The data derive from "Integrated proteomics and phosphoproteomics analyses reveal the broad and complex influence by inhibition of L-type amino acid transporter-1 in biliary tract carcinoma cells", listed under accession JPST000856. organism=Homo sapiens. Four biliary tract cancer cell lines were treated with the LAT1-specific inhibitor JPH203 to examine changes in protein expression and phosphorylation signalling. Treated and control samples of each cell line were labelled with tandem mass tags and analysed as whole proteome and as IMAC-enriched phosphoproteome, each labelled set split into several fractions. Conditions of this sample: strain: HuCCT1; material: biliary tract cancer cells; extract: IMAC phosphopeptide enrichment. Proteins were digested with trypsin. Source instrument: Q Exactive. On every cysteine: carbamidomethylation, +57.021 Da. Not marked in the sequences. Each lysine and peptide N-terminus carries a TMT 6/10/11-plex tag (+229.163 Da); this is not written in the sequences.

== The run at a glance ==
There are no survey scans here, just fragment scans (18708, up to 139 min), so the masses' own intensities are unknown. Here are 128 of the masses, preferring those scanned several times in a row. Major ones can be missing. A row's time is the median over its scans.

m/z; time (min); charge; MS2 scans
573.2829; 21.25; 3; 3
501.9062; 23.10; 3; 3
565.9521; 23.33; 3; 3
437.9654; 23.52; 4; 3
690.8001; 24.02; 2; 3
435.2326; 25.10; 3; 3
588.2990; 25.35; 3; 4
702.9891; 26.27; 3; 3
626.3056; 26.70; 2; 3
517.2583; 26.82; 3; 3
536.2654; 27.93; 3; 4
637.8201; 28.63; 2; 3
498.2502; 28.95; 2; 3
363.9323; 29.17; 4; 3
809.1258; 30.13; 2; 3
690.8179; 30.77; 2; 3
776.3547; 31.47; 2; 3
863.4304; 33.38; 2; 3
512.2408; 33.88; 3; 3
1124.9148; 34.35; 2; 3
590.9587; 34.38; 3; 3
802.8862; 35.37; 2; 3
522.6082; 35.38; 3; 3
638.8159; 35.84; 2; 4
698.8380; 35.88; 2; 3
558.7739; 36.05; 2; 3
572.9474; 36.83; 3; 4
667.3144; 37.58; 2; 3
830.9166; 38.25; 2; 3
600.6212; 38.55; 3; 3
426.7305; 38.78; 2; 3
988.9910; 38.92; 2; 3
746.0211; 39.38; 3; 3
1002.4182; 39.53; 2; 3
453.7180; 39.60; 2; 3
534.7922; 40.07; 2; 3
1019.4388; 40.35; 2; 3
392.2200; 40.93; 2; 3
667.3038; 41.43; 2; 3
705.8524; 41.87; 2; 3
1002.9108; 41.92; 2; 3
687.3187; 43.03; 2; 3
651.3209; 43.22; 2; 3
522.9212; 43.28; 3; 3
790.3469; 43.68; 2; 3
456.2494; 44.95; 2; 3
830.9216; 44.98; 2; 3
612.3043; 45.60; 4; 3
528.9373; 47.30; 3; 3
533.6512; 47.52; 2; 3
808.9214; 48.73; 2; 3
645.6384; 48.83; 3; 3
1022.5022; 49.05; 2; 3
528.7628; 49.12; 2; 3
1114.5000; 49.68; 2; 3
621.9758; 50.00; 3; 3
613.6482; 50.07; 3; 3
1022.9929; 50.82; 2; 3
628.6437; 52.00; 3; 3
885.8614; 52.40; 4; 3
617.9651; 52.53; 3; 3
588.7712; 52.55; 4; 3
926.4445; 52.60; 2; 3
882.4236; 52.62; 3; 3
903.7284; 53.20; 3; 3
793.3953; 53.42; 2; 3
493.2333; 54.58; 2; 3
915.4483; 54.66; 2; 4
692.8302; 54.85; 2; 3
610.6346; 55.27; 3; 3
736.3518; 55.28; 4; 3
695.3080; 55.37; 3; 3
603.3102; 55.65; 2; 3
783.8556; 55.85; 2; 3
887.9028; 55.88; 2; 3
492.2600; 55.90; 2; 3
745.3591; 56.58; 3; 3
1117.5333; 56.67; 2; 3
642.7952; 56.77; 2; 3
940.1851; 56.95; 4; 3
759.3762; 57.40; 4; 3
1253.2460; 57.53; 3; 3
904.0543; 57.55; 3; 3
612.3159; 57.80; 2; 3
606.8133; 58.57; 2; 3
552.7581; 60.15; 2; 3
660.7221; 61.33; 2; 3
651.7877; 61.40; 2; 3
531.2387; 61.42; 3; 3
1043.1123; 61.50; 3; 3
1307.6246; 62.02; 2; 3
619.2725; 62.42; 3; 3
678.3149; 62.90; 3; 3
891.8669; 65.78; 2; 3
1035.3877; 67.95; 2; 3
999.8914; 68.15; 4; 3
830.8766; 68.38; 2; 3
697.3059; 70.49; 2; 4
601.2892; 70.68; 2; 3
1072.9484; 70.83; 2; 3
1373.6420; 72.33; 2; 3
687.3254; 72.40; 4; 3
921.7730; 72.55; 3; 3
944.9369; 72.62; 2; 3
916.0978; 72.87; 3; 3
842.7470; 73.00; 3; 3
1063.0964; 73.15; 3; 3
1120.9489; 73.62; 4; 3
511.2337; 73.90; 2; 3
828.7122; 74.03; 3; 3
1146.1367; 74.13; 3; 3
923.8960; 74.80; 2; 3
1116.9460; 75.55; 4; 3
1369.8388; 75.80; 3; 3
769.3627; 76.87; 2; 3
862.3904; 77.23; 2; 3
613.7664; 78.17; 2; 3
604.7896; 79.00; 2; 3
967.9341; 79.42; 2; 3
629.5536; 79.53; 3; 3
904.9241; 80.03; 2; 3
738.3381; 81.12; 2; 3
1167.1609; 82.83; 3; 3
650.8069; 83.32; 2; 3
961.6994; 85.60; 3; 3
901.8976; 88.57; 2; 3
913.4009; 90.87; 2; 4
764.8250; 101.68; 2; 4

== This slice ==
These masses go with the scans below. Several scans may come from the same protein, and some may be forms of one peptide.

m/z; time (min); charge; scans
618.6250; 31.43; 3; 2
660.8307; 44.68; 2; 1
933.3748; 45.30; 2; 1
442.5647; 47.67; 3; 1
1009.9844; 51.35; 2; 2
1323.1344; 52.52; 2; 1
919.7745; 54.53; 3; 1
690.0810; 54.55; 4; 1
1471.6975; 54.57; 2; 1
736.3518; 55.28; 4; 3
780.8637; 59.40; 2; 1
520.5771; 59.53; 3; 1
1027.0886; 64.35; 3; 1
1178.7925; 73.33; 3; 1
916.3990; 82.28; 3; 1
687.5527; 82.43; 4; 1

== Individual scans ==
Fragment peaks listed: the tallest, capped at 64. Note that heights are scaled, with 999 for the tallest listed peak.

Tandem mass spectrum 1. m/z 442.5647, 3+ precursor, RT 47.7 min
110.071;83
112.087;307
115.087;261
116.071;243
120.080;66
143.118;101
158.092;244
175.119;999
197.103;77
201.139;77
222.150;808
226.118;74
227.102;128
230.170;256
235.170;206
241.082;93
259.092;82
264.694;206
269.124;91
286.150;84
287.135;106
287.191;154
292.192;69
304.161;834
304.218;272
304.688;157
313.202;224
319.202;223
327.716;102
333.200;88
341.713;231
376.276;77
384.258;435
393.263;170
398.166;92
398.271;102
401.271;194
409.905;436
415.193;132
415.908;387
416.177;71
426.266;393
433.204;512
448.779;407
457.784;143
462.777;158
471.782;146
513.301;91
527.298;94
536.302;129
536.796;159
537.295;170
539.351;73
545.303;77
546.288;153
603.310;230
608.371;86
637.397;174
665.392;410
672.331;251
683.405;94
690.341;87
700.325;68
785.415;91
What each peak is: y1 at 175.119, y2 at 304.161, y3 at 433.204, y4 at 546.288, y5 at 603.310, b1 at 287.191, b2^2 at 222.150, y1-NH3 at 158.092, y2-H2O at 286.150, y2-NH3 at 287.135, y3-H2O at 415.193, y3-NH3 at 416.177, y6-H3PO4 at 672.331, y7-H3PO4 at 785.415, b2-NH3 at 426.266, b3-NH3 at 539.351, b4-H3PO4^2 at 313.202, b5-H3PO4^2 at 341.713, b7-H3PO4^2 at 462.777, b8-H3PO4^2 at 527.298, p-H3PO4^3 at 409.905, int EE-H2O at 241.082, int EE at 259.092, imm. R-NH3 at 112.087, tag ion at 230.170
Call: GRLS[Phospho]GIEER
Estimated probability: 99%
Source protein: Spectrin beta chain, non-erythrocytic 1 (SPTBN1, Q01082)

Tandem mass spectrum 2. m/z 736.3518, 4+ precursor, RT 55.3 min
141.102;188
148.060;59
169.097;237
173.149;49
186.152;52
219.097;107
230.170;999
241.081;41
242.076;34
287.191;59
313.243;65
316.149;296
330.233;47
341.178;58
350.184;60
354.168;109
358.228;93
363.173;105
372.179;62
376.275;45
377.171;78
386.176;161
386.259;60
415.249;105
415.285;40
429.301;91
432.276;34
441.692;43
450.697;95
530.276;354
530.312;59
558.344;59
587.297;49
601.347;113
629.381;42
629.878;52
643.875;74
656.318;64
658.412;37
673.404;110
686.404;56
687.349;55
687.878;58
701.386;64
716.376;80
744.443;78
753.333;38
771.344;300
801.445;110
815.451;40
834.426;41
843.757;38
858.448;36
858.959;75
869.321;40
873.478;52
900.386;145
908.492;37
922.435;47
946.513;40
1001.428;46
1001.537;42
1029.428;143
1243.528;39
What each peak is: y1 at 148.060, y2 at 219.097, y3 at 316.149, y4 at 673.404, y5 at 744.443, y6 at 873.478, y8 at 1001.537, y12^2 at 801.445, y13^2 at 858.959, y14^2 at 908.492, b1 at 287.191, b2 at 358.228, b3 at 415.249, b4 at 530.276, b5 at 587.297, b7 at 869.321, b6-H3PO4 at 656.318, b7-H3PO4 at 771.344, b8-H3PO4 at 900.386, b9-H3PO4 at 1029.428, b11-H3PO4 at 1243.528, b15-H3PO4^2 at 922.435, a2 at 330.233, int DGK at 530.312, int EAK at 558.344, int DGKA at 601.347, int VDGK at 629.381, tag ion at 230.170
Call: GAGDGS[Phospho]DEEVDGKADGAEAKPAE
Estimated probability: 99%
Source protein: Myosin-9 (MYH9, P35579)

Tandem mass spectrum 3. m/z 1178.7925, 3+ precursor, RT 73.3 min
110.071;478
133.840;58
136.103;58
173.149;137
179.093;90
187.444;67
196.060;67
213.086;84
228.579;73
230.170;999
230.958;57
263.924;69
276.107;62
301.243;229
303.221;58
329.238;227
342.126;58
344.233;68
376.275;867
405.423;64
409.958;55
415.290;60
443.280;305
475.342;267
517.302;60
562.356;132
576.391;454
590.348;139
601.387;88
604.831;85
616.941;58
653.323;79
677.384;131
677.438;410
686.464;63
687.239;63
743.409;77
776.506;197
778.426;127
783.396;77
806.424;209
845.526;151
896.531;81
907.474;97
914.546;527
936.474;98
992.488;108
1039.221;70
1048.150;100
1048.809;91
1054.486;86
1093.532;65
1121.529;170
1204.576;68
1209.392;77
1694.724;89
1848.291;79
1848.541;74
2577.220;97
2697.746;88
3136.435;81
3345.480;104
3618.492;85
What each peak is: y1 at 376.275, y2 at 475.342, y3 at 576.391, y4 at 677.438, y5 at 776.506, b1 at 329.238, b2 at 443.280, b3 at 590.348, b4 at 677.384, b5 at 806.424, b7 at 992.488, b8 at 1121.529, y6-H3PO4 at 845.526, b9-H2O at 1204.576, a1 at 301.243, a2 at 415.290, a3 at 562.356, a5 at 778.426, a8 at 1093.532, imm. H at 110.071, tag ion at 230.170
Call: VNFSEEGETEEDDQDS[Phospho]S[Phospho]HS[Phospho]S[Phospho]VTTVK
Estimated probability: 45%
Runners-up: VNFSEEGET[Phospho]EEDDQDS[Phospho]SHS[Phospho]S[Phospho]VTTVK [20%]; VNFSEEGET[Phospho]EEDDQDS[Phospho]S[Phospho]HSS[Phospho]VTTVK [15%]; VNFSEEGET[Phospho]EEDDQDSS[Phospho]HS[Phospho]S[Phospho]VTTVK [15%]
Localization is not certain.
Source protein: Torsin-1A-interacting protein 1 (TOR1AIP1, Q5JTV8)

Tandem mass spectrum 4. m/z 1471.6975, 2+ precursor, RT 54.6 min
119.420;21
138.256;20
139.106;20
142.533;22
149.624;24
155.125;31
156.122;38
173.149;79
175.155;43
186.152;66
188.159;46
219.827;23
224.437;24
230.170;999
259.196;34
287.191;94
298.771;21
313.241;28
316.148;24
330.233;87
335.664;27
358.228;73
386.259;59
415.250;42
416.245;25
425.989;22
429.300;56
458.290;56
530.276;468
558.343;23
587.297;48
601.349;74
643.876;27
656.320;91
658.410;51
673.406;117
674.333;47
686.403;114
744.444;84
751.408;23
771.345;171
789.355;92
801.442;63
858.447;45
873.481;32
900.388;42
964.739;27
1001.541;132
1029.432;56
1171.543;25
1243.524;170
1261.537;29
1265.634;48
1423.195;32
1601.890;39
Same neutral mass as scan 2, in a different charge state. Shared peaks include that scan's b4, b5, y3, y4, y5, y6, y8 and y12^2.
What each peak is: y3 at 316.148, y4 at 673.406, y5 at 744.444, y6 at 873.481, y8 at 1001.541, y12 at 1601.890, y12^2 at 801.442, b1 at 287.191, b2 at 358.228, b3 at 415.250, b4 at 530.276, b5 at 587.297, b6-H3PO4 at 656.320, b7-H3PO4 at 771.345, b8-H3PO4 at 900.388, b9-H3PO4 at 1029.432, b11-H3PO4 at 1243.524, a1 at 259.196, a2 at 330.233, int KA at 429.300, int EAK at 558.343, int DGKA at 601.349, tag ion at 230.170
Call: GAGDGS[Phospho]DEEVDGKADGAEAKPAE
Estimated probability: 99%
Source protein: Myosin-9 (MYH9, P35579)

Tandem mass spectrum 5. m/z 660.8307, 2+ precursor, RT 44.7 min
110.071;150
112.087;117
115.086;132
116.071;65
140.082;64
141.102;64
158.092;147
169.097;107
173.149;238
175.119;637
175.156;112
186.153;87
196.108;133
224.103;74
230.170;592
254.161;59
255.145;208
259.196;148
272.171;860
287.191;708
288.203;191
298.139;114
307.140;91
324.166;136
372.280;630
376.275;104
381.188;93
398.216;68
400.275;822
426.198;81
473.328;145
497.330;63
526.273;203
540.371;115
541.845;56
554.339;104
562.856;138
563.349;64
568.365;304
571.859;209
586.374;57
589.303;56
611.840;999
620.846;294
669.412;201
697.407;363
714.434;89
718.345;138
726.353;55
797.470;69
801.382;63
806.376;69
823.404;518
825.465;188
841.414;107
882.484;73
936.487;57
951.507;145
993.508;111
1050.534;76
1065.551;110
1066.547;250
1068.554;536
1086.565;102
What each peak is: y1 at 175.119, y2 at 272.171, b1 at 287.191, b2 at 400.275, b3 at 497.330, b4 at 568.365, b5 at 697.407, b6 at 825.465, b7 at 882.484, y1-NH3 at 158.092, y2-H2O at 254.161, y2-NH3 at 255.145, y4-H3PO4 at 398.216, y5-H3PO4 at 526.273, y7-H3PO4 at 726.353, y8-H3PO4 at 823.404, y9-H3PO4 at 936.487, b8-H3PO4 at 951.507, a1 at 259.196, a2 at 372.280, a4 at 540.371, a5 at 669.412, a6 at 797.470, p-H3PO4^2 at 611.840, int PA-CO at 141.102, int PA at 169.097, int PAE at 298.139, int PAEQ at 426.198, imm. R-NH3 at 112.087, tag ion at 230.170
Call: GLPAEQGS[Phospho]PR
Estimated probability: 99%
Source protein: Spectrin beta chain, non-erythrocytic 1 (SPTBN1, Q01082)

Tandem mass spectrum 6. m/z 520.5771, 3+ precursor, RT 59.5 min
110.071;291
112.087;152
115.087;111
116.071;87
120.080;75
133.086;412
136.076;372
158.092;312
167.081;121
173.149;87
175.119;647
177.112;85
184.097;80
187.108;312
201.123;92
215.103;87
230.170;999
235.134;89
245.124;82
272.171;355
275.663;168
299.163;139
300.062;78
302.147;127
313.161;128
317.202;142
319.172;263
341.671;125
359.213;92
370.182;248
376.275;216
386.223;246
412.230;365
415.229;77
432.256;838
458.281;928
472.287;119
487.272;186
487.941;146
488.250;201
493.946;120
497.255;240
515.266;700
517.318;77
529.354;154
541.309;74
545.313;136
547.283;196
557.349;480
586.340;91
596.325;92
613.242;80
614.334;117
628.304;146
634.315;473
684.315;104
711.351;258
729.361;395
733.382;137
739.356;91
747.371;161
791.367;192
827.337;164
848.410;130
What each peak is: y1 at 175.119, y3 at 319.172, y4 at 432.256, y5 at 547.283, y6 at 634.315, y7 at 733.382, y8 at 848.410, b1 at 317.202, b3 at 613.242, b5 at 827.337, y1-NH3 at 158.092, y2-NH3 at 245.124, y3-NH3 at 302.147, y4-NH3 at 415.229, b2-H3PO4 at 386.223, b3-H3PO4 at 515.266, b4-H3PO4 at 614.334, b5-H3PO4 at 729.361, imm. R-NH3 at 112.087, tag ion at 230.170
Call: SS[Phospho]EVDVSDLGSR
Estimated probability: 98%
Source protein: Single Ig IL-1-related receptor (SIGIRR, Q6IA17)

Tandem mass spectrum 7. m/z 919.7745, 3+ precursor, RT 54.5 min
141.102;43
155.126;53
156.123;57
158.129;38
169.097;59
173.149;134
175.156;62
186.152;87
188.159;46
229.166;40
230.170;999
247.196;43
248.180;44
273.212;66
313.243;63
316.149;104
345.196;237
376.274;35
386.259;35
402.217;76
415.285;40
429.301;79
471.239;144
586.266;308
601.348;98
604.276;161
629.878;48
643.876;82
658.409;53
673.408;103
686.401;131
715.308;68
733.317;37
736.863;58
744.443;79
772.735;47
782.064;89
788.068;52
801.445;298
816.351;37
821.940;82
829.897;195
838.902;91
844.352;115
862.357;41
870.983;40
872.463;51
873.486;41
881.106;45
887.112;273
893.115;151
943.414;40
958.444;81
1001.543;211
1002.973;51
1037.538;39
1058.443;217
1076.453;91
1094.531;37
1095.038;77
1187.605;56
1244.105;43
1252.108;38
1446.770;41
Compared with scan 2, this peptide measures about 185.08 Da lighter. The peaks in common include that scan's y3, y4, y5, y6, y8 and y12^2. Moved by the same mass: scan 2's b4 to 345.196 (b1 here), b5 to 402.217 (b2 here).
What each peak is: y3 at 316.149, y4 at 673.408, y5 at 744.443, y6 at 873.486, y8 at 1001.543, y10 at 1187.605, y12^2 at 801.445, y16^2 at 1037.538, b1 at 345.196, b2 at 402.217, b3-H3PO4 at 471.239, b4-H3PO4 at 586.266, b5-H3PO4 at 715.308, b6-H3PO4 at 844.352, b7-H3PO4 at 943.414, b8-H3PO4 at 1058.443, b10-H3PO4^2 at 736.863, b12-H3PO4^2 at 829.897, b15-H3PO4^2 at 958.444, p-H3PO4^3 at 887.112, int PA-CO at 141.102, int PA at 169.097, int GK at 415.285, int KA at 429.301, int DGKA at 601.348, tag ion at 230.170
Call: DGS[Phospho]DEEVDGKADGAEAKPAE
Estimated probability: 99%
Source protein: Myosin-9 (MYH9, P35579)

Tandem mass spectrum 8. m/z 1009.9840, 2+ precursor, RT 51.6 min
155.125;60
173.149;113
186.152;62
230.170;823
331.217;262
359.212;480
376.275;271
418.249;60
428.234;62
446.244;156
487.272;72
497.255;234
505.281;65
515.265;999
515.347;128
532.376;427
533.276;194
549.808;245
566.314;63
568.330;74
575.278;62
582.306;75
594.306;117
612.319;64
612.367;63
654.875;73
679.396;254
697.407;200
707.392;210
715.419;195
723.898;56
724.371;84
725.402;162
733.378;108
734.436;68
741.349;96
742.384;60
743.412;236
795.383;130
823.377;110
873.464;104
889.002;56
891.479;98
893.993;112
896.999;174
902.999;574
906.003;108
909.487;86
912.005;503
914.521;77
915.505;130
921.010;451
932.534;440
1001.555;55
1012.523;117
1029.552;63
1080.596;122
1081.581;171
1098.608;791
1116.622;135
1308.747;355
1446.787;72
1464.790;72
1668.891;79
What each peak is: y1 at 376.275, y2 at 532.376, y4 at 734.436, y6 at 932.534, b1 at 359.212, b2 at 446.244, b5 at 823.377, y2-NH3 at 515.347, y6-H2O at 914.521, y6-NH3 at 915.505, y7-H3PO4 at 1001.555, y8-H3PO4 at 1098.608, y8-H3PO4^2 at 549.808, y10-H3PO4 at 1308.747, y10-H3PO4^2 at 654.875, b2-H2O at 428.234, b3-H3PO4 at 515.265, b4-H3PO4 at 612.319, b5-H3PO4 at 725.402, a1 at 331.217, a2 at 418.249, a5 at 795.383, tag ion at 230.170
Call: ESS[Phospho]PIPS[Phospho]PTSDRK
Estimated probability: 98%
Source protein: Spectrin beta chain, non-erythrocytic 1 (SPTBN1, Q01082)

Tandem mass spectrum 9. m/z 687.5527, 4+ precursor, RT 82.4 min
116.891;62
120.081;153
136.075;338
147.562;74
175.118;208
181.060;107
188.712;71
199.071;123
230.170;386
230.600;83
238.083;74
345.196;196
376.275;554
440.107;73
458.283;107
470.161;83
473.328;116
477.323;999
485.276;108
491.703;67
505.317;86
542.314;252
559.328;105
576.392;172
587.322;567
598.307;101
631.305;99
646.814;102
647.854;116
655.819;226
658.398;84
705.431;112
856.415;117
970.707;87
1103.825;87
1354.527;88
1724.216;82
What each peak is: y1 at 376.275, y2 at 477.323, y3 at 576.392, y4 at 705.431, b1 at 345.196, b2 at 458.283, b3 at 587.322, a3 at 559.328, imm. Y at 136.075, tag ion at 230.170
Call: DIEVLS[Phospho]EDT[Phospho]DYEEDEVTK
Estimated probability: 50%
Runners-up: DIEVLS[Phospho]EDTDY[Phospho]EEDEVTK [30%]; DIEVLSEDT[Phospho]DY[Phospho]EEDEVTK [10%]
Localization is not certain.
Source protein: AT-rich interactive domain-containing protein 4B (ARID4B, Q4LE39)

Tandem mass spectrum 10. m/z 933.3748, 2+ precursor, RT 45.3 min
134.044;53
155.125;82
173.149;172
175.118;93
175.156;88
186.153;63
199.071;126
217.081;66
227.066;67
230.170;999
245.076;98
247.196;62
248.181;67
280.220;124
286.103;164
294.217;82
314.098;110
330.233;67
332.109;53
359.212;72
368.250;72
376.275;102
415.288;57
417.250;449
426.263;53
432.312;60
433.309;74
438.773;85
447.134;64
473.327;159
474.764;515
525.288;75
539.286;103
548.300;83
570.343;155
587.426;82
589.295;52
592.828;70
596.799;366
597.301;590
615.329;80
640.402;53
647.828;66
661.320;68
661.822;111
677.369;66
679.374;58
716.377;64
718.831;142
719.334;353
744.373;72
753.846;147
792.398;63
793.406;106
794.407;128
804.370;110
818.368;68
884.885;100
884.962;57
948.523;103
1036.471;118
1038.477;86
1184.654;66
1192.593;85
What each peak is: y1 at 134.044, b1 at 587.426, b4 at 948.523, b5^2 at 539.286, b6 at 1192.593, b6^2 at 596.799, b7^2 at 661.320, b8^2 at 718.831, y2-H2O at 245.076, y3-H3PO4 at 332.109, y4-H3PO4 at 447.134, tag ion at 230.170
Call: KMDDEDEDS[Phospho]ED
Estimated probability: 90%
Source protein: Eukaryotic translation initiation factor 3 subunit C (EIF3C, Q99613) (or a close relative)

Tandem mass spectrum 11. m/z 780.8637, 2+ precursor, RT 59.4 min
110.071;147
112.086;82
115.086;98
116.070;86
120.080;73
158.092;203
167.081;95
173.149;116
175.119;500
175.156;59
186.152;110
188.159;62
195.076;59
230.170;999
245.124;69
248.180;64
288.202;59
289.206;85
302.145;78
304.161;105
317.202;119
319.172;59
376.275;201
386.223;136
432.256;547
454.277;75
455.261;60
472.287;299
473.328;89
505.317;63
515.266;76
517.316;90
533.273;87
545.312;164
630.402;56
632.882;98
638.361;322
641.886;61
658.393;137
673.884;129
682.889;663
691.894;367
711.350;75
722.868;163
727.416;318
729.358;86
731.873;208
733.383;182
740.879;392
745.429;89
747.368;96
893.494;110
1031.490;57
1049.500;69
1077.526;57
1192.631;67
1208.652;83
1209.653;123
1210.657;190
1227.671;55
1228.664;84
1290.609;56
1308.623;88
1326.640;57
What each peak is: y1 at 175.119, y3 at 319.172, y4 at 432.256, y7 at 733.383, b1 at 317.202, y1-NH3 at 158.092, y2-NH3 at 245.124, y3-NH3 at 302.145, b2-H3PO4 at 386.223, b3-H3PO4 at 515.266, b5-H3PO4 at 729.358, a1 at 289.206, imm. R-NH3 at 112.086, tag ion at 230.170
Call: SS[Phospho]EVDVSDLGSR as its M+1 isotope
Estimated probability: 90%
Source protein: Single Ig IL-1-related receptor (SIGIRR, Q6IA17)

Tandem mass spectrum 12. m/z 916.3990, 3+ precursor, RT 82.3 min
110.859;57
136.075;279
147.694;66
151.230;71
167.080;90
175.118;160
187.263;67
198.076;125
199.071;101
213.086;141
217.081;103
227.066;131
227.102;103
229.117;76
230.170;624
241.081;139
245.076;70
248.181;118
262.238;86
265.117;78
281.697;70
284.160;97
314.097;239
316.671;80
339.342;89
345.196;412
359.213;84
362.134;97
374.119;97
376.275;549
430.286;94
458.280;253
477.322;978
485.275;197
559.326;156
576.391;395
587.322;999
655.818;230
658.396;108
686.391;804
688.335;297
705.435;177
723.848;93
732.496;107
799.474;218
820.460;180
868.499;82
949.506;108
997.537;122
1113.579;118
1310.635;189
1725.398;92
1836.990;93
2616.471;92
What each peak is: y1 at 376.275, y2 at 477.322, y3 at 576.391, y4 at 705.435, y5 at 820.460, y6 at 949.506, b1 at 345.196, b2 at 458.280, b3 at 587.322, b4 at 686.391, b5 at 799.474, b6-H3PO4 at 868.499, b7-H3PO4 at 997.537, a2 at 430.286, a3 at 559.326, a4 at 658.396, int ED-CO at 217.081, int ED-H2O at 227.066, int EV at 229.117, int ED at 245.076, int EED at 374.119, imm. Y at 136.075, tag ion at 230.170
Call: DIEVLS[Phospho]EDT[Phospho]DYEEDEVTK
Estimated probability: 60%
Runners-up: DIEVLS[Phospho]EDTDY[Phospho]EEDEVTK [35%]
Localization is not certain.
Source protein: AT-rich interactive domain-containing protein 4B (ARID4B, Q4LE39)

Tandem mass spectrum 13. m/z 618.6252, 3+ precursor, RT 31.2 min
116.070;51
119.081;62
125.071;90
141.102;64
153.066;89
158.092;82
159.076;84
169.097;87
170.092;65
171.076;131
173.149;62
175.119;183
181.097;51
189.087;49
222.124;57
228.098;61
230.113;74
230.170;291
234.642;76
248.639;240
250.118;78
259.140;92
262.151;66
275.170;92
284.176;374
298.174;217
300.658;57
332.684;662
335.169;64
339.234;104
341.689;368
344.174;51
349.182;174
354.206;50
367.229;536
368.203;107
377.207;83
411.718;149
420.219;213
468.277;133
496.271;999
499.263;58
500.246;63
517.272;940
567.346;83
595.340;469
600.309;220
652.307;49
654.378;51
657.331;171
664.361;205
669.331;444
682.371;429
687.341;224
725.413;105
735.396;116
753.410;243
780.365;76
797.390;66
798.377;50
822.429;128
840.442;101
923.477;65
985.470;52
What each peak is: y1 at 175.119, y2 at 262.151, y3 at 349.182, y4 at 420.219, y5 at 517.272, y5^2 at 259.140, b1 at 367.229, b2 at 496.271, b2^2 at 248.639, b3 at 595.340, b3^2 at 298.174, b4 at 682.371, b4^2 at 341.689, b5 at 753.410, b5^2 at 377.207, b6 at 840.442, y1-NH3 at 158.092, y5-H2O at 499.263, y5-NH3 at 500.246, y6-H3PO4 at 600.309, y6-H3PO4^2 at 300.658, y7-H3PO4 at 687.341, y7-H3PO4^2 at 344.174, b4-H2O at 664.361, b4-H2O^2 at 332.684, b5-H2O at 735.396, b5-H2O^2 at 368.203, b6-H2O at 822.429, b6-H2O^2 at 411.718, b7-H2O at 923.477, a1 at 339.234, a2 at 468.277, a3 at 567.346, a4 at 654.378, a5 at 725.413, int PA-CO at 141.102, int SA at 159.076, int PA at 169.097, int ST-H2O at 171.076, int ST at 189.087, int TQ at 230.113, tag ion at 230.170
Call: HEVSASTQST[Phospho]PASSR
Estimated probability: 98%
Source protein: Spectrin beta chain, non-erythrocytic 1 (SPTBN1, Q01082)

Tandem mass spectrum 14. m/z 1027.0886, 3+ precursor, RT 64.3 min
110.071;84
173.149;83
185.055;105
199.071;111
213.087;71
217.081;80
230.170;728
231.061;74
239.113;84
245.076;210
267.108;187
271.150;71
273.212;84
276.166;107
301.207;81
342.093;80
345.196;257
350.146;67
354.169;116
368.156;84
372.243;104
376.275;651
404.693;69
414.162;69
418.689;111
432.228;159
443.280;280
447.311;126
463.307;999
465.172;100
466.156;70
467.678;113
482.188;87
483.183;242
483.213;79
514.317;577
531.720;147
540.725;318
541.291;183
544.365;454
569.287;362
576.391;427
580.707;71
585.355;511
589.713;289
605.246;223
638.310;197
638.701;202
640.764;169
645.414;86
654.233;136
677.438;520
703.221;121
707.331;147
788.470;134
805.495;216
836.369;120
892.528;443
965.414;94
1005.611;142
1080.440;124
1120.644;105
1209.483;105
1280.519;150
What each peak is: y1 at 376.275, y2 at 463.307, y3 at 576.391, y4 at 677.438, y5 at 805.495, y6 at 892.528, y7 at 1005.611, y8 at 1120.644, b1 at 345.196, b2 at 432.228, b3 at 569.287, b8^2 at 638.701, b9^2 at 703.221, y5-NH3 at 788.470, b4-H3PO4 at 638.310, b6-H3PO4^2 at 467.678, b8-H3PO4^2 at 589.713, b9-H3PO4^2 at 654.233, a3 at 541.291, int TD-H2O at 199.071, int TD at 217.081, int ED at 245.076, imm. H at 110.071, tag ion at 230.170
Call: DSHS[Phospho]S[Phospho]EEDEASS[Phospho]QTDLSQTISK
Estimated probability: 40%
Runners-up: DSHS[Phospho]S[Phospho]EEDEAS[Phospho]SQTDLSQTISK [35%]; DSHS[Phospho]S[Phospho]EEDEASSQT[Phospho]DLSQTISK [20%]
Localization is not certain.
Source protein: Torsin-1A-interacting protein 1 (TOR1AIP1, Q5JTV8)

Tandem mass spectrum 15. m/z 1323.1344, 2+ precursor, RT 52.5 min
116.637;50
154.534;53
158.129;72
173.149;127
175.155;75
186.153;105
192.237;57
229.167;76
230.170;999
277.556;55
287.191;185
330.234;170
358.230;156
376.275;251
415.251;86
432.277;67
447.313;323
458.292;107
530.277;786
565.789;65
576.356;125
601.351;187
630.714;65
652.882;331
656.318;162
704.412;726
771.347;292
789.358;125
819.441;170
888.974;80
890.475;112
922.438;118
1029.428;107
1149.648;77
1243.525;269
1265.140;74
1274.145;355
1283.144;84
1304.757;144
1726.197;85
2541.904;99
Compared with scan 2, this peptide measures about 297.12 Da lighter. The peaks in common include scan 2's b1, b2, b3 and b4. Shifted by that mass: scan 2's y4 to 376.275 (y1 here), y5 to 447.313 (y2 here), y6 to 576.356 (y3 here), y8 to 704.412 (y5 here).
What each peak is: y1 at 376.275, y2 at 447.313, y3 at 576.356, y5 at 704.412, y6 at 819.441, y7 at 890.475, y9 at 1304.757, y13^2 at 888.974, b1 at 287.191, b2 at 358.230, b3 at 415.251, b4 at 530.277, b6-H3PO4 at 656.318, b7-H3PO4 at 771.347, b9-H3PO4 at 1029.428, b11-H3PO4 at 1243.525, b15-H3PO4^2 at 922.438, a2 at 330.234, p-H3PO4^2 at 1274.145, int DGKA at 601.351, tag ion at 230.170
Call: GAGDGS[Phospho]DEEVDGKADGAEAK
Estimated probability: 99%
Source protein: Myosin-9 (MYH9, P35579)

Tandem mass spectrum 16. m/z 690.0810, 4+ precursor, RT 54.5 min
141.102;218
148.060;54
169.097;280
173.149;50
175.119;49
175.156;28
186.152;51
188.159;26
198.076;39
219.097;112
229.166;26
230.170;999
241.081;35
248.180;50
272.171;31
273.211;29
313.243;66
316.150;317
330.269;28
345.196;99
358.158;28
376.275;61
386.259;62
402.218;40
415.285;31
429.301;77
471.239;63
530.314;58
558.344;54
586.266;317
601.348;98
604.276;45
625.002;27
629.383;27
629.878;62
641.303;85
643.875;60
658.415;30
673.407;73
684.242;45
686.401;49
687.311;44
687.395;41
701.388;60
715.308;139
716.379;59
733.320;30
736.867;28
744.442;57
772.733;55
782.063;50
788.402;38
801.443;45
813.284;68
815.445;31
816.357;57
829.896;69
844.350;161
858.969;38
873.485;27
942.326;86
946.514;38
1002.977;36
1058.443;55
Same neutral mass as scan 7, at another charge and at about the same time. The peaks in common include that scan's b1, b2, y3, y4, y5, y6 and y12^2.
What each peak is: y1 at 148.060, y2 at 219.097, y3 at 316.150, y4 at 673.407, y5 at 744.442, y6 at 873.485, y12^2 at 801.443, b1 at 345.196, b2 at 402.218, b4 at 684.242, b5 at 813.284, b6 at 942.326, b3-H3PO4 at 471.239, b4-H3PO4 at 586.266, b5-H3PO4 at 715.308, b6-H3PO4 at 844.350, b8-H3PO4 at 1058.443, b10-H3PO4^2 at 736.867, b12-H3PO4^2 at 829.896, int EEV at 358.158, int DGK at 530.314, int EAK at 558.344, int DGKA at 601.348, int VDGK at 629.383, tag ion at 230.170
Call: DGS[Phospho]DEEVDGKADGAEAKPAE
Estimated probability: 99%
Source protein: Myosin-9 (MYH9, P35579)

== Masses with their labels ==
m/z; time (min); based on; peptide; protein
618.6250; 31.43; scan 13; HEVSASTQST[Phospho]PASSR; SPTBN1
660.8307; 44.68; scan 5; GLPAEQGS[Phospho]PR; SPTBN1
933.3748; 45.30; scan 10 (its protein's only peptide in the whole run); KMDDEDEDS[Phospho]ED; EIF3C (or a close relative) (rests on one peptide)
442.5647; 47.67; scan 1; GRLS[Phospho]GIEER; SPTBN1
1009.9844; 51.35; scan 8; ESS[Phospho]PIPS[Phospho]PTSDRK; SPTBN1
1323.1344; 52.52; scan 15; GAGDGS[Phospho]DEEVDGKADGAEAK; MYH9
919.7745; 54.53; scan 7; DGS[Phospho]DEEVDGKADGAEAKPAE; MYH9
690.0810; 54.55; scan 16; DGS[Phospho]DEEVDGKADGAEAKPAE; MYH9
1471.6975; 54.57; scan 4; GAGDGS[Phospho]DEEVDGKADGAEAKPAE; MYH9
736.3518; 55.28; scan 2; GAGDGS[Phospho]DEEVDGKADGAEAKPAE; MYH9
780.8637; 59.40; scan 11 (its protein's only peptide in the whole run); SS[Phospho]EVDVSDLGSR as its M+1 isotope; SIGIRR (rests on one peptide)
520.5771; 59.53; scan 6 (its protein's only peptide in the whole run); SS[Phospho]EVDVSDLGSR; SIGIRR (rests on one peptide)
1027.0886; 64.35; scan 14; DSHS[Phospho]S[Phospho]EEDEASS[Phospho]QTDLSQTISK (site uncertain); TOR1AIP1
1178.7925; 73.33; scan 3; VNFSEEGETEEDDQDS[Phospho]S[Phospho]HS[Phospho]S[Phospho]VTTVK (site uncertain); TOR1AIP1
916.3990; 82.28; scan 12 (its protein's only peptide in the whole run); DIEVLS[Phospho]EDT[Phospho]DYEEDEVTK (site uncertain); ARID4B (rests on one peptide)
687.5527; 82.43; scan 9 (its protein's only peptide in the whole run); DIEVLS[Phospho]EDT[Phospho]DYEEDEVTK (site uncertain); ARID4B (rests on one peptide)

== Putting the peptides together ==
- Scans 1, 5, 8 and 13: 4 peptides of Spectrin beta chain, non-erythrocytic 1 (SPTBN1, Q01082). These scans cover residues 822-830, 2131-2140, 2163-2175 and 2311-2325 of its 2364 residues.
- Scans 2, 4, 7, 15 and 16: 3 peptides of Myosin-9 (MYH9, P35579). These scans cover residues 1938-1960 of its 1960 residues.
- Scans 3 and 14: 2 peptides of Torsin-1A-interacting protein 1 (TOR1AIP1, Q5JTV8). These scans cover residues 153-174 and 212-236 of its 583 residues.